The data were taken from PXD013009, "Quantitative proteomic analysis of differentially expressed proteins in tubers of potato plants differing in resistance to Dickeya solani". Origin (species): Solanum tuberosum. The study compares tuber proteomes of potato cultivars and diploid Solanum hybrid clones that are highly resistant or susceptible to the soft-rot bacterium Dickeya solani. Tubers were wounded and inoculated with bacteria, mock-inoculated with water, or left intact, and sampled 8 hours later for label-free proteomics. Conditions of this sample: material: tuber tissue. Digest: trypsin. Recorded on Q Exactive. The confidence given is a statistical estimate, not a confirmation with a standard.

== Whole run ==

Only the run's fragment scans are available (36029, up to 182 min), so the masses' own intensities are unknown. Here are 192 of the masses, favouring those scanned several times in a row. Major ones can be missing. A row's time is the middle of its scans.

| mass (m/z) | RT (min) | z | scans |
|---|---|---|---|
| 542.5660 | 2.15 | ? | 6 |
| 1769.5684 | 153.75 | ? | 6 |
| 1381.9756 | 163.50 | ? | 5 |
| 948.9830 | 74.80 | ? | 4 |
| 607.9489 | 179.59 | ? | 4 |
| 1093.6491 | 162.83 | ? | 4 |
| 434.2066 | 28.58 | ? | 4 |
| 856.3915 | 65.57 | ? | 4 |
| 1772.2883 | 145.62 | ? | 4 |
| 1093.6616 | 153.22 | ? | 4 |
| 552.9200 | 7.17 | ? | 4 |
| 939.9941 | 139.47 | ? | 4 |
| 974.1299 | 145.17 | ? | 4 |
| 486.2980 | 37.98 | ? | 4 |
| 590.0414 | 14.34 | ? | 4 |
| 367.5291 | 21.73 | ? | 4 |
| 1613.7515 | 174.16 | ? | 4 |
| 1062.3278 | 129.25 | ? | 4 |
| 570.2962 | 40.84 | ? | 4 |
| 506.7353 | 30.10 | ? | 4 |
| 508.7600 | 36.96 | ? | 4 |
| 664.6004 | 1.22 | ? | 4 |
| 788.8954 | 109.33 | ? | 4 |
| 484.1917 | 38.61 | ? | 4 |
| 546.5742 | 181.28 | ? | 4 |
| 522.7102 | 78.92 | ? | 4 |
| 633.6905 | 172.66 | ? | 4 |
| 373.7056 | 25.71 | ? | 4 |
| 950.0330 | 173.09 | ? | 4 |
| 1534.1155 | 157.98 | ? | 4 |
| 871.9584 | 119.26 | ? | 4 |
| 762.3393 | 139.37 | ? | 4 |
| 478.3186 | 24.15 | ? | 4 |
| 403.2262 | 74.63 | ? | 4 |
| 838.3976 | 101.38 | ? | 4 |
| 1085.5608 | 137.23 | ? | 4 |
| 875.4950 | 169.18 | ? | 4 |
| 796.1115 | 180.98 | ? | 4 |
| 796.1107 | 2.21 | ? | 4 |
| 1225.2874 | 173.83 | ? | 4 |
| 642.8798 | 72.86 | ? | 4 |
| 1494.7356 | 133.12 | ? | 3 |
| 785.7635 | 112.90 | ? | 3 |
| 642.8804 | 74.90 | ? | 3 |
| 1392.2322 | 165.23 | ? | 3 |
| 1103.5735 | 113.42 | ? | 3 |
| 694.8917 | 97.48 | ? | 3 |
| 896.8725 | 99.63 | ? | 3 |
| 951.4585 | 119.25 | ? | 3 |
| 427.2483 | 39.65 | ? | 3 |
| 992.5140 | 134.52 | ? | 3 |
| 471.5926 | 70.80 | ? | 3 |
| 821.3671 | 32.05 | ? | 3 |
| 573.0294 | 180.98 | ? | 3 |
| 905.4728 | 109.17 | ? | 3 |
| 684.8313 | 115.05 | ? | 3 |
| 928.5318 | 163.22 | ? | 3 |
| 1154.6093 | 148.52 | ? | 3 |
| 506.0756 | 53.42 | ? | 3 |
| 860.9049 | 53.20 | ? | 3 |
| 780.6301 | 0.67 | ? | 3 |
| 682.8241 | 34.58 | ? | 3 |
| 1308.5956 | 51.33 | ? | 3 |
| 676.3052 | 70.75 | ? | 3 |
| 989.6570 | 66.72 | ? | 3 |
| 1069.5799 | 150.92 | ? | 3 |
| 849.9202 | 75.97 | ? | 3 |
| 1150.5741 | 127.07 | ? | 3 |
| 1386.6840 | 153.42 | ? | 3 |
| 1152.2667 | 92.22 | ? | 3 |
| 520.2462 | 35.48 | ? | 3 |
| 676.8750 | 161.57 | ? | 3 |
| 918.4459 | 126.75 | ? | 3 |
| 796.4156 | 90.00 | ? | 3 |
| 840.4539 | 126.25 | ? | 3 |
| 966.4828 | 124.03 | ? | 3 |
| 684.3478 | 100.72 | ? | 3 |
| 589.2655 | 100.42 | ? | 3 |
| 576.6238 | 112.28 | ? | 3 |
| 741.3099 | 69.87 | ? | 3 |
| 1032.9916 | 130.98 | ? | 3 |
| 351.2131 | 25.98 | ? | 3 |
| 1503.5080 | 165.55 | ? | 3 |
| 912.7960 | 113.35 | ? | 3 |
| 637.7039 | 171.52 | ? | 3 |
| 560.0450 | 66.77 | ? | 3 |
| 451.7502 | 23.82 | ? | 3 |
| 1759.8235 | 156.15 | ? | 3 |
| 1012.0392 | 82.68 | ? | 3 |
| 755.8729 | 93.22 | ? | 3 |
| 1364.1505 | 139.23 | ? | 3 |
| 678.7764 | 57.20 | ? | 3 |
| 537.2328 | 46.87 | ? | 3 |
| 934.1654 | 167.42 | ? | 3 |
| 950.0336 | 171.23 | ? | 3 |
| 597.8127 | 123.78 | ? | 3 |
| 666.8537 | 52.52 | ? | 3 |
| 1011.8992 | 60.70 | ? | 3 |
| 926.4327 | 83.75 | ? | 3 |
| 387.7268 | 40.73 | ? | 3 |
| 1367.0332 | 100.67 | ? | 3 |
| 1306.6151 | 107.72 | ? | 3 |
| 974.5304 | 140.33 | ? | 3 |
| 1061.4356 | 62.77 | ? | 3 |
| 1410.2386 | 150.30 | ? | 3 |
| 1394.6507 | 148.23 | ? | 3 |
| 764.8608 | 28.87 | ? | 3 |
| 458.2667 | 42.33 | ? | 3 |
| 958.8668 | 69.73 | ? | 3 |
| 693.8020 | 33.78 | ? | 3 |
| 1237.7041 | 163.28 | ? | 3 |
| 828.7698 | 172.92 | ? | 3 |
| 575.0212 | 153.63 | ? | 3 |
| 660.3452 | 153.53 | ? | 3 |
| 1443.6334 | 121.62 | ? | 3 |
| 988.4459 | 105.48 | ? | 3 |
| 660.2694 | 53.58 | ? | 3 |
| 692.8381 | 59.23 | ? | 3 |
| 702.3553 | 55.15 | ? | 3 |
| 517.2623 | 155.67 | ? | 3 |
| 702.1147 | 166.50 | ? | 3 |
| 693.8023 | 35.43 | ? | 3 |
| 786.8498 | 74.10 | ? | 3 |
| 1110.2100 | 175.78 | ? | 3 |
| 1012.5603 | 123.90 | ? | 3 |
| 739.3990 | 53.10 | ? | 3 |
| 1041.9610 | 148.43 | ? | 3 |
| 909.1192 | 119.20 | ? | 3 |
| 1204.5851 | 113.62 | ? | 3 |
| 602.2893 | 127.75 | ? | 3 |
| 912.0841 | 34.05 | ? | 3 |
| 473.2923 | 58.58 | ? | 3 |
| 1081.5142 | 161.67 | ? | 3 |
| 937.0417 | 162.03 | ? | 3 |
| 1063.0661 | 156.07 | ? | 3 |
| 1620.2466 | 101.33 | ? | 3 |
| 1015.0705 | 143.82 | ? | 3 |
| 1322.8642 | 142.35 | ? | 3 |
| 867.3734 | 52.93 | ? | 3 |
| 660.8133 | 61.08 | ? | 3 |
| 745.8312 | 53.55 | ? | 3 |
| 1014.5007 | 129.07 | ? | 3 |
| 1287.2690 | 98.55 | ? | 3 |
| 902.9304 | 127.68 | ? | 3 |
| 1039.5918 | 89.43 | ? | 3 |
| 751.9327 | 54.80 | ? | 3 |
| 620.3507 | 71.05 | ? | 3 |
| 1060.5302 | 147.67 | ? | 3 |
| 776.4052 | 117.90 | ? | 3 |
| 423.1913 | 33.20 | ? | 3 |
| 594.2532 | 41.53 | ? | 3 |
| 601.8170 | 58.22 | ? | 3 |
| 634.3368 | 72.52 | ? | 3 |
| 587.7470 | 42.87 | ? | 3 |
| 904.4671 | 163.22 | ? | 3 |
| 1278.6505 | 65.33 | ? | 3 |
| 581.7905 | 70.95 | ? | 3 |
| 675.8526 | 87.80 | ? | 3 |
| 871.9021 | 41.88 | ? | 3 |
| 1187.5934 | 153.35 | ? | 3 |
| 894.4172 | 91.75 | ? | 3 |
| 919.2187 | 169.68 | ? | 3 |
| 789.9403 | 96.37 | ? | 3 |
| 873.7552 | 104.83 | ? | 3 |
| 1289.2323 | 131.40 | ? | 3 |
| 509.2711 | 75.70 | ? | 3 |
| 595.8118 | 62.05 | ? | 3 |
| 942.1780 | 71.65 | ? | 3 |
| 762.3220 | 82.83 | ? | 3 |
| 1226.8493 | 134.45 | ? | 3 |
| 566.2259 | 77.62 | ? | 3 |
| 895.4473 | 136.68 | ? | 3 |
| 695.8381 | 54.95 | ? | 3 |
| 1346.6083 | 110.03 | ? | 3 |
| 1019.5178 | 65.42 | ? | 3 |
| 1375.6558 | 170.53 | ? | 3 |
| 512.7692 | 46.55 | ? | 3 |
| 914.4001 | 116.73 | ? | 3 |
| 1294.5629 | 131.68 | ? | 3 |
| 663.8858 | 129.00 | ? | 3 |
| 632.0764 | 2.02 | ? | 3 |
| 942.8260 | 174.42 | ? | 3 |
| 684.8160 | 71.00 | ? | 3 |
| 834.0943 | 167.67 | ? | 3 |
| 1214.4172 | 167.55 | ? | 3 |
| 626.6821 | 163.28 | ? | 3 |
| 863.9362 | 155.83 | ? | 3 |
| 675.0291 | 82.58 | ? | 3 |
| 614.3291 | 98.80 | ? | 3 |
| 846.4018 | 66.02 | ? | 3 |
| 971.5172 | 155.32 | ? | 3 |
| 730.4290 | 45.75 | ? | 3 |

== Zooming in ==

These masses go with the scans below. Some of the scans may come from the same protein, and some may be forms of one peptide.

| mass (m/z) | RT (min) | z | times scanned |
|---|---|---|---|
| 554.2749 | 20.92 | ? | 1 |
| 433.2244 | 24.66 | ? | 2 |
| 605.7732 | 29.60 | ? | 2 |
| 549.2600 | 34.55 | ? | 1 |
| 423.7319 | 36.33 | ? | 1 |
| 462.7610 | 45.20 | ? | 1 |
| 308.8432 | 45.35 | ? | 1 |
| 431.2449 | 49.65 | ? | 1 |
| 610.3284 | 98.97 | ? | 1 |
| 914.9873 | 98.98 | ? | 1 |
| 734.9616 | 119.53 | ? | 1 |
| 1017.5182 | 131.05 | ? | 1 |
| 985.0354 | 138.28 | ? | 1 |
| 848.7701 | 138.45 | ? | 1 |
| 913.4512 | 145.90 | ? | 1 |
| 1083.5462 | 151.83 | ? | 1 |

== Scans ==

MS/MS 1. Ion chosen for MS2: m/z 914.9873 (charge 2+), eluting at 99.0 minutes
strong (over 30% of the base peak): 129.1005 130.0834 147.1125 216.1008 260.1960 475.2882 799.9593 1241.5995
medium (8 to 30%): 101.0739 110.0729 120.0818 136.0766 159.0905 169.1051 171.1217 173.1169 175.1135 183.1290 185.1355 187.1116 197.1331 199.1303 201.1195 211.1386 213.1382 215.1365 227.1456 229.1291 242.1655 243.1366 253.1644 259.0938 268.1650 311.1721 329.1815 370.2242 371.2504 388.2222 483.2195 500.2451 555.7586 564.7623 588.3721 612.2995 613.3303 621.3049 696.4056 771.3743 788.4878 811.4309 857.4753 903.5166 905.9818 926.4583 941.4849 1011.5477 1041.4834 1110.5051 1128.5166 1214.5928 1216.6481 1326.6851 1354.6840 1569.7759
Annotated peaks: 129.1005 = y1-H2O; 147.1125 = y1; 260.1960 = y2; 311.1721 = internal-LSQ-H2O; 329.1815 = internal-LSQ; 475.2882 = y4; 483.2195 = b4-NH3; 500.2451 = b4; 555.7586 = b10-H2O++; 564.7623 = b10++; 588.3721 = y5; 612.2995 = b11-H2O++; 613.3303 = b5; 621.3049 = b11++; 788.4878 = y7; 799.9593 = y14++; 811.4309 = b7; 857.4753 = y15++; 903.5166 = y8; 905.9818 = precursor-H2O++; 926.4583 = b8; 1041.4834 = b9; 1110.5051 = b10-H2O; 1128.5166 = b10; 1216.6481 = y11; 1241.5995 = b11; 1326.6851 = a12; 1354.6840 = b12; 1569.7759 = b14
Proposed peptide: DDLRLPTDDSLLSQIK (almost certain)
Source protein: Eukaryotic translation initiation factor 5A-4 (EIF5A4, P56336)

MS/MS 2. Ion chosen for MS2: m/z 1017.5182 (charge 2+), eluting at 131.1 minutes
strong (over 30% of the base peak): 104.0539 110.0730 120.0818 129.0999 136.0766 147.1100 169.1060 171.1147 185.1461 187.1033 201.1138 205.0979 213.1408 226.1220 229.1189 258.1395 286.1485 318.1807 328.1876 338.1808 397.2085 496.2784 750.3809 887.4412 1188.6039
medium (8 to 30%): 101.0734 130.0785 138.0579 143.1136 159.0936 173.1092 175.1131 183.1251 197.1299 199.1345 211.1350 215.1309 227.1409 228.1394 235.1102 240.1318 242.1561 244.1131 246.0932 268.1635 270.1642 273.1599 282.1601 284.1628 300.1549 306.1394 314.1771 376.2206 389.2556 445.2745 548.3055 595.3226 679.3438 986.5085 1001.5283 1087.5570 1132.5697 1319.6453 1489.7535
Annotated peaks: 104.0539 = Imm-M; 229.1189 = b2; 328.1876 = b3; 445.2745 = y4; 496.2784 = b5-H2O; 1001.5283 = y9; 1132.5697 = y10
Proposed peptide: DLVVSVMSAMGEEQINAIK (about even); else DLVVSVMSAMGEEQINALK (about even)
Mass alone cannot separate the I and L versions.
Source protein: Eukaryotic translation initiation factor 5A-4 (EIF5A4, P56336) (or a close relative)
Apparently also in the isolation window: FGIVEGLMTTVHAMTATQK, charge 2, m/z 1018.02; its peaks: 205.0979 = b2; 318.1807 = b3; 376.2206 = y3; 548.3055 = y5; 679.3438 = y6; 750.3809 = y7; 887.4412 = y8; 986.5085 = y9; 1087.5570 = y10; 1188.6039 = y11; 1319.6453 = y12; 1489.7535 = y14

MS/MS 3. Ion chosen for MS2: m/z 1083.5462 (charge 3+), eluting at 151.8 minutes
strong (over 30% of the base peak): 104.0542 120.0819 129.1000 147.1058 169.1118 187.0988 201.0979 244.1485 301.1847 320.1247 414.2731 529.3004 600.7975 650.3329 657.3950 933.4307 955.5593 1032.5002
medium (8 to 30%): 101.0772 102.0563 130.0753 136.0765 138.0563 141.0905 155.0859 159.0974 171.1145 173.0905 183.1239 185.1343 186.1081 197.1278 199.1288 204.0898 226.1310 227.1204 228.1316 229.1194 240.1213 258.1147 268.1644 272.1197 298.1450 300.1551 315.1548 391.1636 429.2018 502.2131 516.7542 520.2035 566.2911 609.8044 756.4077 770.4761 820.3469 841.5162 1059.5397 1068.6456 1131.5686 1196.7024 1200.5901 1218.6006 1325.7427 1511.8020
Annotated peaks: 102.0563 = Imm-E; 104.0542 = Imm-M; 120.0819 = Imm-F; 171.1145 = internal-IG; 199.1288 = y4-NH3++; 229.1194 = internal-DL; 268.1644 = internal-IGP; 301.1847 = y3; 320.1247 = b3; 391.1636 = b4; 414.2731 = y4; 516.7542 = b10++; 520.2035 = b5; 529.3004 = y5; 566.2911 = b11++; 600.7975 = b12-H2O++; 609.8044 = b12++; 650.3329 = b13-H2O++; 657.3950 = y6; 756.4077 = y14++; 770.4761 = y7; 820.3469 = b8; 841.5162 = y8; 933.4307 = b9; 955.5593 = y9; 1032.5002 = b10; 1059.5397 = y20++; 1068.6456 = y10; 1131.5686 = b11; 1196.7024 = y11; 1200.5901 = b12-H2O; 1218.6006 = b12; 1325.7427 = y12; 1511.8020 = y14
Proposed peptide: DGFAEGKDLVVSVMSAMGEEQINALKDIGPK (almost certain)
Source protein: Eukaryotic translation initiation factor 5A-4 (EIF5A4, P56336)

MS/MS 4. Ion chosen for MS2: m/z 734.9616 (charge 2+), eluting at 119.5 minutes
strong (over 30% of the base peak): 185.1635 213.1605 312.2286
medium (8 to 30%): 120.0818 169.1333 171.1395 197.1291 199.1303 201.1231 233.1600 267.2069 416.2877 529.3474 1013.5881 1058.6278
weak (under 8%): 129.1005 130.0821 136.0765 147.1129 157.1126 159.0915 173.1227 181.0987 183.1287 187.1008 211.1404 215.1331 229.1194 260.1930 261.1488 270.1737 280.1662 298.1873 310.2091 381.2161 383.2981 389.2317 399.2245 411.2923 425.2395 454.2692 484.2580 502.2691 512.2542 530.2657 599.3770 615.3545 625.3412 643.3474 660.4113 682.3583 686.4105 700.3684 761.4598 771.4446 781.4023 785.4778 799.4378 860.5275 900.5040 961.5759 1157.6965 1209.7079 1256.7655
Annotated peaks: 147.1129 = y1; 169.1333 = internal-VP-CO; 185.1635 = a2; 197.1291 = internal-VP; 201.1231 = internal-TV; 213.1605 = b2; 312.2286 = b3; 399.2245 = internal-PTVT; 411.2923 = b4; 416.2877 = y4; 530.2657 = internal-PTVTM; 643.3474 = internal-PTVTML; 660.4113 = y6; 761.4598 = y7; 860.5275 = y8; 961.5759 = y9; 1058.6278 = y10; 1157.6965 = y11; 1256.7655 = y12
Proposed peptide: LVVVPTVTMLGVIK (almost certain)
Source protein: Uncharacterized protein (KY290_002021, A0ABQ7WNV8)

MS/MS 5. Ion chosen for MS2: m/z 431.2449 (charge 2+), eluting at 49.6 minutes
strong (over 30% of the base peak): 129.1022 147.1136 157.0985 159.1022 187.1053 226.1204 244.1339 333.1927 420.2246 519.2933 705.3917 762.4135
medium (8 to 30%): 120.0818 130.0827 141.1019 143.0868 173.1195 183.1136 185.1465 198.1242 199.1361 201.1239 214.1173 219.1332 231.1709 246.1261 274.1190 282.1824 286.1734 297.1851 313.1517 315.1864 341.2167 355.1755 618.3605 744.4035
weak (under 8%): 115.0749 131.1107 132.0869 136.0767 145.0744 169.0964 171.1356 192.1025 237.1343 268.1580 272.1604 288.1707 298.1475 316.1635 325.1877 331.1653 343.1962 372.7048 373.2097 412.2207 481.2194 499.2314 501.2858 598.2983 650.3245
Annotated peaks: 129.1022 = a2; 147.1136 = y1; 157.0985 = b2; 226.1204 = b3-H2O; 244.1339 = b3; 246.1261 = internal-SW-CO; 274.1190 = internal-SW; 316.1635 = y2-NH3; 325.1877 = b4-H2O; 333.1927 = y2; 343.1962 = b4; 372.7048 = y7-H2O++; 373.2097 = internal-SVVS; 420.2246 = y3; 501.2858 = y4-H2O; 519.2933 = y4; 618.3605 = y5; 705.3917 = y6; 744.4035 = y7-H2O; 762.4135 = y7
Proposed peptide: VGSVVSWK (almost certain)
Source protein: Sn-1 protein (M1C4P6)

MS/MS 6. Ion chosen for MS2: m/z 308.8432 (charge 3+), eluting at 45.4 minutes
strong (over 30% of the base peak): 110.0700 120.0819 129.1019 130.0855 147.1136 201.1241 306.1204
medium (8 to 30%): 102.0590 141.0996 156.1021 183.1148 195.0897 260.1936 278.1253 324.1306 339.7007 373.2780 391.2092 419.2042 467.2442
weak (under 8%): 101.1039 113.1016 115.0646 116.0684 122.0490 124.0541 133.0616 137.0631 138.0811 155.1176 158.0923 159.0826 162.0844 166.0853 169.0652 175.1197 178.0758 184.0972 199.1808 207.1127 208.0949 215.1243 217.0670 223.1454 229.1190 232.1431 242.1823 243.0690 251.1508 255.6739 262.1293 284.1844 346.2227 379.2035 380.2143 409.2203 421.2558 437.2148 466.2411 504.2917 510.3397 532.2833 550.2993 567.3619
Annotated peaks: 110.0700 = Imm-H; 129.1019 = y1-H2O; 130.0855 = y1-NH3; 147.1136 = y1; 201.1241 = a2; 229.1190 = b2; 255.6739 = y4++; 260.1936 = y2; 284.1844 = y5++; 306.1204 = internal-EGH-H2O; 324.1306 = internal-EGH; 339.7007 = y6-H2O++; 373.2780 = y3; 421.2558 = internal-GHLL; 437.2148 = internal-IEGH; 510.3397 = y4; 567.3619 = y5
Proposed peptide: DIEGHLLK (highly likely)
Source protein: Sn-1 protein (M1C4P6)

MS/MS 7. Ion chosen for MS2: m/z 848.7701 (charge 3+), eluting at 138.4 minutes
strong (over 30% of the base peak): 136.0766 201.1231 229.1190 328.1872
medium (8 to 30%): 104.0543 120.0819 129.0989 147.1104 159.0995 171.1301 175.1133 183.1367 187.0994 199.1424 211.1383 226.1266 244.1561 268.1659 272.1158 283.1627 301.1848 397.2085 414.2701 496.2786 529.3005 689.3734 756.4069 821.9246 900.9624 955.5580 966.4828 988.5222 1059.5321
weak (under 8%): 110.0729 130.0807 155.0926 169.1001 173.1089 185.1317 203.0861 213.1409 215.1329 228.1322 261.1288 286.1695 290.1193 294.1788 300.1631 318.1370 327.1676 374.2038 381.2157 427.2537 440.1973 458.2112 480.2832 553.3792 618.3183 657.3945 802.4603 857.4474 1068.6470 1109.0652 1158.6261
Against scan 3, this peptide measures about 704.33 Da lighter. The peaks in common include scan 3's y3, y4, y5, y6, y9, y10, y14++ and y20++.
Annotated peaks: 104.0543 = Imm-M; 147.1104 = y1; 199.1424 = internal-VV; 201.1231 = a2; 203.0861 = internal-AM; 228.1322 = internal-IN; 229.1190 = b2; 268.1659 = internal-IGP; 290.1193 = internal-MSA; 301.1848 = y3; 328.1872 = b3; 414.2701 = y4; 427.2537 = b4; 496.2786 = b5-H2O; 529.3005 = y5; 657.3945 = y6; 756.4069 = y14++; 821.9246 = y15++; 857.4474 = y16++; 900.9624 = y17++; 955.5580 = y9; 966.4828 = y18++; 1059.5321 = y20++; 1068.6470 = y10; 1109.0652 = y21++
Proposed peptide: DLVVSVMSAMGEEQINALKDIGPK (almost certain)
Source protein: Eukaryotic translation initiation factor 5A-4 (EIF5A4, P56336)

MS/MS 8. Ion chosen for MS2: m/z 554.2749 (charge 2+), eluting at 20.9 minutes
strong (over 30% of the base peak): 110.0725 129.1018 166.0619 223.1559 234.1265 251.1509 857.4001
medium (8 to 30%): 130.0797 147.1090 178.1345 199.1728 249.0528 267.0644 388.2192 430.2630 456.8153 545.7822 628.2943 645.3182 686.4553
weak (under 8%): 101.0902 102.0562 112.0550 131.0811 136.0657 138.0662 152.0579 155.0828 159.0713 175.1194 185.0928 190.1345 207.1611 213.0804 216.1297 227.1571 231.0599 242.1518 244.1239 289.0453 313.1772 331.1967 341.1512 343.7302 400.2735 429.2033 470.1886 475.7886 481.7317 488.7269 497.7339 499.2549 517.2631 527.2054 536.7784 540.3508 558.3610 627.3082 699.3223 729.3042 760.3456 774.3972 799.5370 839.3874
Annotated peaks: 102.0562 = Imm-E; 110.0725 = Imm-H; 129.1018 = y1-H2O; 155.0828 = internal-GP; 185.0928 = internal-PS; 223.1559 = a2; 251.1509 = b2; 331.1967 = y3; 388.2192 = y4; 429.2033 = y8++; 470.1886 = internal-PDQE; 488.7269 = y9-H2O++; 497.7339 = y9++; 499.2549 = y5-H2O; 517.2631 = y5; 627.3082 = y6-H2O; 628.2943 = y6-NH3; 645.3182 = y6; 760.3456 = y7; 839.3874 = y8-H2O; 857.4001 = y8
Proposed peptide: LHPDQEGPSK (almost certain)
Source protein: ATP-dependent transporter (LOC102578605, M1C3X2)

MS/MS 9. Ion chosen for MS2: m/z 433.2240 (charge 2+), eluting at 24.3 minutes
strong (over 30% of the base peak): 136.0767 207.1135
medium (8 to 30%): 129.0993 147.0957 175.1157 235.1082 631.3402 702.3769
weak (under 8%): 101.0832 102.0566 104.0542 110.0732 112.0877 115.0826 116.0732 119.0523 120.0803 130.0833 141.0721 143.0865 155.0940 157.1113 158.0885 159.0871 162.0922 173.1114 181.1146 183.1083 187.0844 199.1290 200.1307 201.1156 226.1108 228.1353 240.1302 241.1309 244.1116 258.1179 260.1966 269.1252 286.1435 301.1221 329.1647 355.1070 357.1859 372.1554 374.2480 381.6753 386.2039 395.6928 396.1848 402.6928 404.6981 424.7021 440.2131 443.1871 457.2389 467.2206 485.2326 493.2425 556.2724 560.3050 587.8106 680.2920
Annotated peaks: 136.0767 = Imm-Y; 207.1135 = a2; 228.1353 = internal-NI; 235.1082 = b2; 260.1966 = y2; 560.3050 = y5; 631.3402 = y6; 702.3769 = y7
Proposed peptide: YAAGENIK (highly likely)
Source protein: Uncharacterized protein (KY290_002021, A0ABQ7WNV8)

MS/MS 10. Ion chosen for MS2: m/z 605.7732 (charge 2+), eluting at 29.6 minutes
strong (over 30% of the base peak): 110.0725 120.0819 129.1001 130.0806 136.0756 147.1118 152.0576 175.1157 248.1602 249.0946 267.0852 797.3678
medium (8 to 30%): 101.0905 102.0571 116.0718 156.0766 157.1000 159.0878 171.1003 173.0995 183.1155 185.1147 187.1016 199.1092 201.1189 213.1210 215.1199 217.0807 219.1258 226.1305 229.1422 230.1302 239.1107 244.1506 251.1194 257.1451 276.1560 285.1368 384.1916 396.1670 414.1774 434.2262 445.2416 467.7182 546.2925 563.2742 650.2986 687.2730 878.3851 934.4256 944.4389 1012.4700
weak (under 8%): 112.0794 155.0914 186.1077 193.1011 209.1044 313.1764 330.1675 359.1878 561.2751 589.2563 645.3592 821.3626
Annotated peaks: 110.0725 = Imm-H; 120.0819 = Imm-F; 147.1118 = y1; 248.1602 = y2; 396.1670 = b3-H2O; 414.1774 = b3; 434.2262 = y4; 467.7182 = y8++; 650.2986 = y6; 797.3678 = y7; 934.4256 = y8
Proposed peptide: FEHFSEGETK (almost certain)
Source protein: Uncharacterized protein (KY290_002021, A0ABQ7WNV8)

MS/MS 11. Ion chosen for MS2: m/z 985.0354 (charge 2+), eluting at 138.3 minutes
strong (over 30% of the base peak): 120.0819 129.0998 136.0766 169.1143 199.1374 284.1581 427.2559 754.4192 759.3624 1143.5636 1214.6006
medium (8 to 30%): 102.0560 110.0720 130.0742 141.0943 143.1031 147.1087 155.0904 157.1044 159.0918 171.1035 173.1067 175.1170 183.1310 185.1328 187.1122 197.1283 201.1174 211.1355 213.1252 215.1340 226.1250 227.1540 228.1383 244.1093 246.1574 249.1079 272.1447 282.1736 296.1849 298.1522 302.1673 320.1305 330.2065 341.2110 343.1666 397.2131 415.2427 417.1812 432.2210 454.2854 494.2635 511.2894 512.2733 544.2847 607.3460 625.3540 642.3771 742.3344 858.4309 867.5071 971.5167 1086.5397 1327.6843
Annotated peaks: 102.0560 = Imm-E; 175.1170 = y1; 246.1574 = y2; 284.1581 = b3-H2O; 302.1673 = b3; 432.2210 = y4; 511.2894 = b5-H2O; 512.2733 = b5-NH3; 625.3540 = b6-NH3; 642.3771 = b6; 742.3344 = y7-NH3; 759.3624 = y7; 858.4309 = y8; 971.5167 = y9; 1086.5397 = y10; 1143.5636 = y11; 1214.6006 = y12; 1327.6843 = y13
Proposed peptide: STLLNLLAGDLVPTEGEAR (almost certain)
Source protein: ATP-dependent transporter (LOC102578605, M1C3X2)

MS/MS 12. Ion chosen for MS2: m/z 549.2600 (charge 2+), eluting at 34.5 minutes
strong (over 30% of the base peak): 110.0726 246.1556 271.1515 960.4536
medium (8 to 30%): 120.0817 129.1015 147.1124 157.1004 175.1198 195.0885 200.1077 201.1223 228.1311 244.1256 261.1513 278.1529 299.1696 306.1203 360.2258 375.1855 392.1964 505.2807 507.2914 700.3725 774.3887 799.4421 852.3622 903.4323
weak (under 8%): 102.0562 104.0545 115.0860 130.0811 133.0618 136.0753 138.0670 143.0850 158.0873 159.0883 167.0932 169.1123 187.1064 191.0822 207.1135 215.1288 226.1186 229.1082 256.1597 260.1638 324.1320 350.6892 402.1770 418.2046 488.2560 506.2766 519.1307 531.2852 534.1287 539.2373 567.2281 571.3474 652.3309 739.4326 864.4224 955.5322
Annotated peaks: 102.0562 = Imm-E; 110.0726 = Imm-H; 167.0932 = a2; 175.1198 = y1; 195.0885 = b2; 246.1556 = y2; 306.1203 = b3-H2O; 324.1320 = b3; 418.2046 = y4; 531.2852 = y5; 539.2373 = a5; 567.2281 = b5; 774.3887 = y7; 852.3622 = b8; 903.4323 = y8; 960.4536 = y9
Proposed peptide: HGEGWIGDAR (almost certain)
Source protein: DUF7705 domain-containing protein (KY290_007694, A0ABQ7W6E7)

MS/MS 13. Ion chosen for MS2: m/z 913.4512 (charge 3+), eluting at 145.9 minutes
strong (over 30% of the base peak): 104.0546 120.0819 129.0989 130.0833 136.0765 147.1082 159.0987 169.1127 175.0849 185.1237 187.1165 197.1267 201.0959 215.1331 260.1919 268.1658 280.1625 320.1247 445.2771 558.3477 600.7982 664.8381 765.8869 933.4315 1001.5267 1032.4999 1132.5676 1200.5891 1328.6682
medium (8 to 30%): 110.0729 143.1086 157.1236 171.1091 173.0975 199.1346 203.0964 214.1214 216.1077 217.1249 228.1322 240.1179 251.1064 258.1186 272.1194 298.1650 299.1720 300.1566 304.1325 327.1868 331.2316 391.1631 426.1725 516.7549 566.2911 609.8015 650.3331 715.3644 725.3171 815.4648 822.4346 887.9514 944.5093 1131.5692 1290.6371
Against scan 3, the neutral mass is about 510.28 Da lighter. Recurring here: scan 3's b3, b4, b9, b10, b10++, b11, b11++ and b12++. Moved by the same mass: scan 3's y8 to 331.2316 (y3 here), y9 to 445.2771 (y4 here), y12 to 815.4648 (y7 here), y14 to 1001.5267 (y9 here).
Annotated peaks: 104.0546 = Imm-M; 120.0819 = Imm-F; 299.1720 = internal-INA; 320.1247 = b3; 331.2316 = y3; 391.1631 = b4; 445.2771 = y4; 516.7549 = b10++; 566.2911 = b11++; 600.7982 = b12-H2O++; 609.8015 = b12++; 650.3331 = b13-H2O++; 815.4648 = y7; 933.4315 = b9; 944.5093 = y8; 1001.5267 = y9; 1032.4999 = b10; 1131.5692 = b11; 1132.5676 = y10; 1200.5891 = b12-H2O; 1290.6371 = y12
Proposed peptide: DGFAEGKDLVVSVMSAMGEEQINALK (almost certain)
Source protein: Eukaryotic translation initiation factor 5A-4 (EIF5A4, P56336)

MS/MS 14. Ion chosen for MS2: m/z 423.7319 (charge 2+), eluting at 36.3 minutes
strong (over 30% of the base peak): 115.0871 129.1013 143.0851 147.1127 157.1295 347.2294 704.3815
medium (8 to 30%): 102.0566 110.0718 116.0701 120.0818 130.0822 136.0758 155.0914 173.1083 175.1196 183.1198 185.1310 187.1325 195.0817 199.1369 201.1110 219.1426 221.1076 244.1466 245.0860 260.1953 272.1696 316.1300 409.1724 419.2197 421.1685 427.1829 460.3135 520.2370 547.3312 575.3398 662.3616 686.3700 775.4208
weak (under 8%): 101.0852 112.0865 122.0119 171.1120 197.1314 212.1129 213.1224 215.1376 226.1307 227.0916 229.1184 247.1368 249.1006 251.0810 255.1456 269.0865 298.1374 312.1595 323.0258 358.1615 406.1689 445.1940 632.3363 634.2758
Annotated peaks: 102.0566 = Imm-E; 115.0871 = a2; 129.1013 = y1-H2O; 147.1127 = y1; 260.1953 = y2; 347.2294 = y3; 358.1615 = internal-EDI; 445.1940 = internal-EDIS; 460.3135 = y4; 575.3398 = y5; 686.3700 = y6-H2O; 704.3815 = y6; 775.4208 = y7
Proposed peptide: AAEDISLK (almost certain)
Source protein: Uncharacterized protein (KY290_002021, A0ABQ7WNV8)

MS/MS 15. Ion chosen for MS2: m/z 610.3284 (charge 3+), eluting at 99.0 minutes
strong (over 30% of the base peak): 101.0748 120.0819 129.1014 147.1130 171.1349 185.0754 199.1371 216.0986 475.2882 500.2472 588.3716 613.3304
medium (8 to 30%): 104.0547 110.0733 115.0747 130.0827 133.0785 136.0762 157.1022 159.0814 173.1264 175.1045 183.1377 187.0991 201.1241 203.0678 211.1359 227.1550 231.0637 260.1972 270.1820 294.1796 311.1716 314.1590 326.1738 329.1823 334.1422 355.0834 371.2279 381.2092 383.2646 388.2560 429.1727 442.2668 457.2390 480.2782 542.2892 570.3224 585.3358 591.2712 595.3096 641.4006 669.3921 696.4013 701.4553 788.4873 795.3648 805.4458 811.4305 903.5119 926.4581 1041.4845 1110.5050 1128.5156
Same neutral mass as scan 1, at another charge and at about the same time. Recurring here: that scan's b9, b10, y1, y2, y4, y5, y7 and y8.
Annotated peaks: 129.1014 = y1-H2O; 147.1130 = y1; 201.1241 = internal-SL; 203.0678 = a2; 216.0986 = internal-SQ; 231.0637 = b2; 260.1972 = y2; 311.1716 = internal-LSQ-H2O; 329.1823 = internal-LSQ; 371.2279 = y3-NH3; 388.2560 = y3; 442.2668 = internal-LLSQ; 475.2882 = y4; 500.2472 = b4; 585.3358 = a5; 588.3716 = y5; 613.3304 = b5; 701.4553 = y6; 788.4873 = y7; 811.4305 = b7; 903.5119 = y8; 926.4581 = b8; 1041.4845 = b9; 1110.5050 = b10-H2O; 1128.5156 = b10
Proposed peptide: DDLRLPTDDSLLSQIK (almost certain)
Source protein: Eukaryotic translation initiation factor 5A-4 (EIF5A4, P56336)

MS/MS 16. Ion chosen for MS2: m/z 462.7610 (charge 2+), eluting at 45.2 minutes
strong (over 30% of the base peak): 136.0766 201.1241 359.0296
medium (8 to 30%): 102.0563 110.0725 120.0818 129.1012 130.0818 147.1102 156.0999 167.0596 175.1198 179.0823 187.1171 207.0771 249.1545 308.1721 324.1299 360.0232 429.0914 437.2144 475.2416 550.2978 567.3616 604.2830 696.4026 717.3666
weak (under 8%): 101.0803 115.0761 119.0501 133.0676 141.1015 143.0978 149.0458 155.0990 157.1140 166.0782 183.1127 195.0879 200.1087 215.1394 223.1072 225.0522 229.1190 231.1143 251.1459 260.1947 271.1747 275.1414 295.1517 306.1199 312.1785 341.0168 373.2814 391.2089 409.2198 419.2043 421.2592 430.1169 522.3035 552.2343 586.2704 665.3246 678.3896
The same neutral mass as scan 6, at another charge and at about the same time. The peaks in common include scan 6's b2, y1, y2, y3 and y5.
Annotated peaks: 102.0563 = Imm-E; 110.0725 = Imm-H; 129.1012 = y1-H2O; 147.1102 = y1; 201.1241 = a2; 229.1190 = b2; 260.1947 = y2; 306.1199 = internal-EGH-H2O; 308.1721 = internal-GHL; 324.1299 = internal-EGH; 373.2814 = y3; 437.2144 = internal-IEGH; 552.2343 = b5; 567.3616 = y5; 665.3246 = b6; 678.3896 = y6-H2O; 696.4026 = y6
Proposed peptide: DIEGHLLK (highly likely)
Source protein: Sn-1 protein (M1C4P6)

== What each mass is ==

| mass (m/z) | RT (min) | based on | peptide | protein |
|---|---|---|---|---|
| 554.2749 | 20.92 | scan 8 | LHPDQEGPSK | ATP-dependent transporter (M1C3X2) |
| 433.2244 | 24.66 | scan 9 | YAAGENIK | Uncharacterized protein (A0ABQ7WNV8) |
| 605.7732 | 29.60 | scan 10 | FEHFSEGETK | Uncharacterized protein (A0ABQ7WNV8) |
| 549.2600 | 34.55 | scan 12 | HGEGWIGDAR | DUF7705 domain-containing protein (A0ABQ7W6E7) |
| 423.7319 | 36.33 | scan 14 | AAEDISLK | Uncharacterized protein (A0ABQ7WNV8) |
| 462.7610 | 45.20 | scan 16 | DIEGHLLK | Sn-1 protein (M1C4P6) |
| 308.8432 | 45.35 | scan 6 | DIEGHLLK | Sn-1 protein (M1C4P6) |
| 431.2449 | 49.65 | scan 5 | VGSVVSWK | Sn-1 protein (M1C4P6) |
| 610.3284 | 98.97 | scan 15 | DDLRLPTDDSLLSQIK | EIF5A4 |
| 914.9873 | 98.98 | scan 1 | DDLRLPTDDSLLSQIK | EIF5A4 |
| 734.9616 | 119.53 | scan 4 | LVVVPTVTMLGVIK | Uncharacterized protein (A0ABQ7WNV8) |
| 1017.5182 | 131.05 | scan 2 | DLVVSVMSAMGEEQINAIK (I or L uncertain) | EIF5A4 (or a close relative) |
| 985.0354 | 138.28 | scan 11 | STLLNLLAGDLVPTEGEAR | ATP-dependent transporter (M1C3X2) |
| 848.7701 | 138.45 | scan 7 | DLVVSVMSAMGEEQINALKDIGPK | EIF5A4 |
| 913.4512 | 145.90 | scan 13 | DGFAEGKDLVVSVMSAMGEEQINALK | EIF5A4 |
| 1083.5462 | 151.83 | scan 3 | DGFAEGKDLVVSVMSAMGEEQINALKDIGPK | EIF5A4 |

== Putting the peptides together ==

- Scans 1, 2, 3, 7, 13 and 15: 5 peptides of Eukaryotic translation initiation factor 5A-4 (EIF5A4, P56336). These scans cover residues 113-159 of its 159 residues. 1 of the peptides could also come from a close relative.
- Scans 4, 9, 10 and 14: 4 peptides of Uncharacterized protein (KY290_002021, A0ABQ7WNV8). These scans cover residues 8-21, 75-82, 111-120 and 230-237 of its 261 residues.
- Scans 5, 6 and 16: 2 peptides of Sn-1 protein (M1C4P6). These scans cover residues 32-39 and 119-126 of its 127 residues.
- Scans 8 and 11: 2 peptides of ATP-dependent transporter (LOC102578605, M1C3X2). These scans cover residues 543-561 and 592-601 of its 729 residues.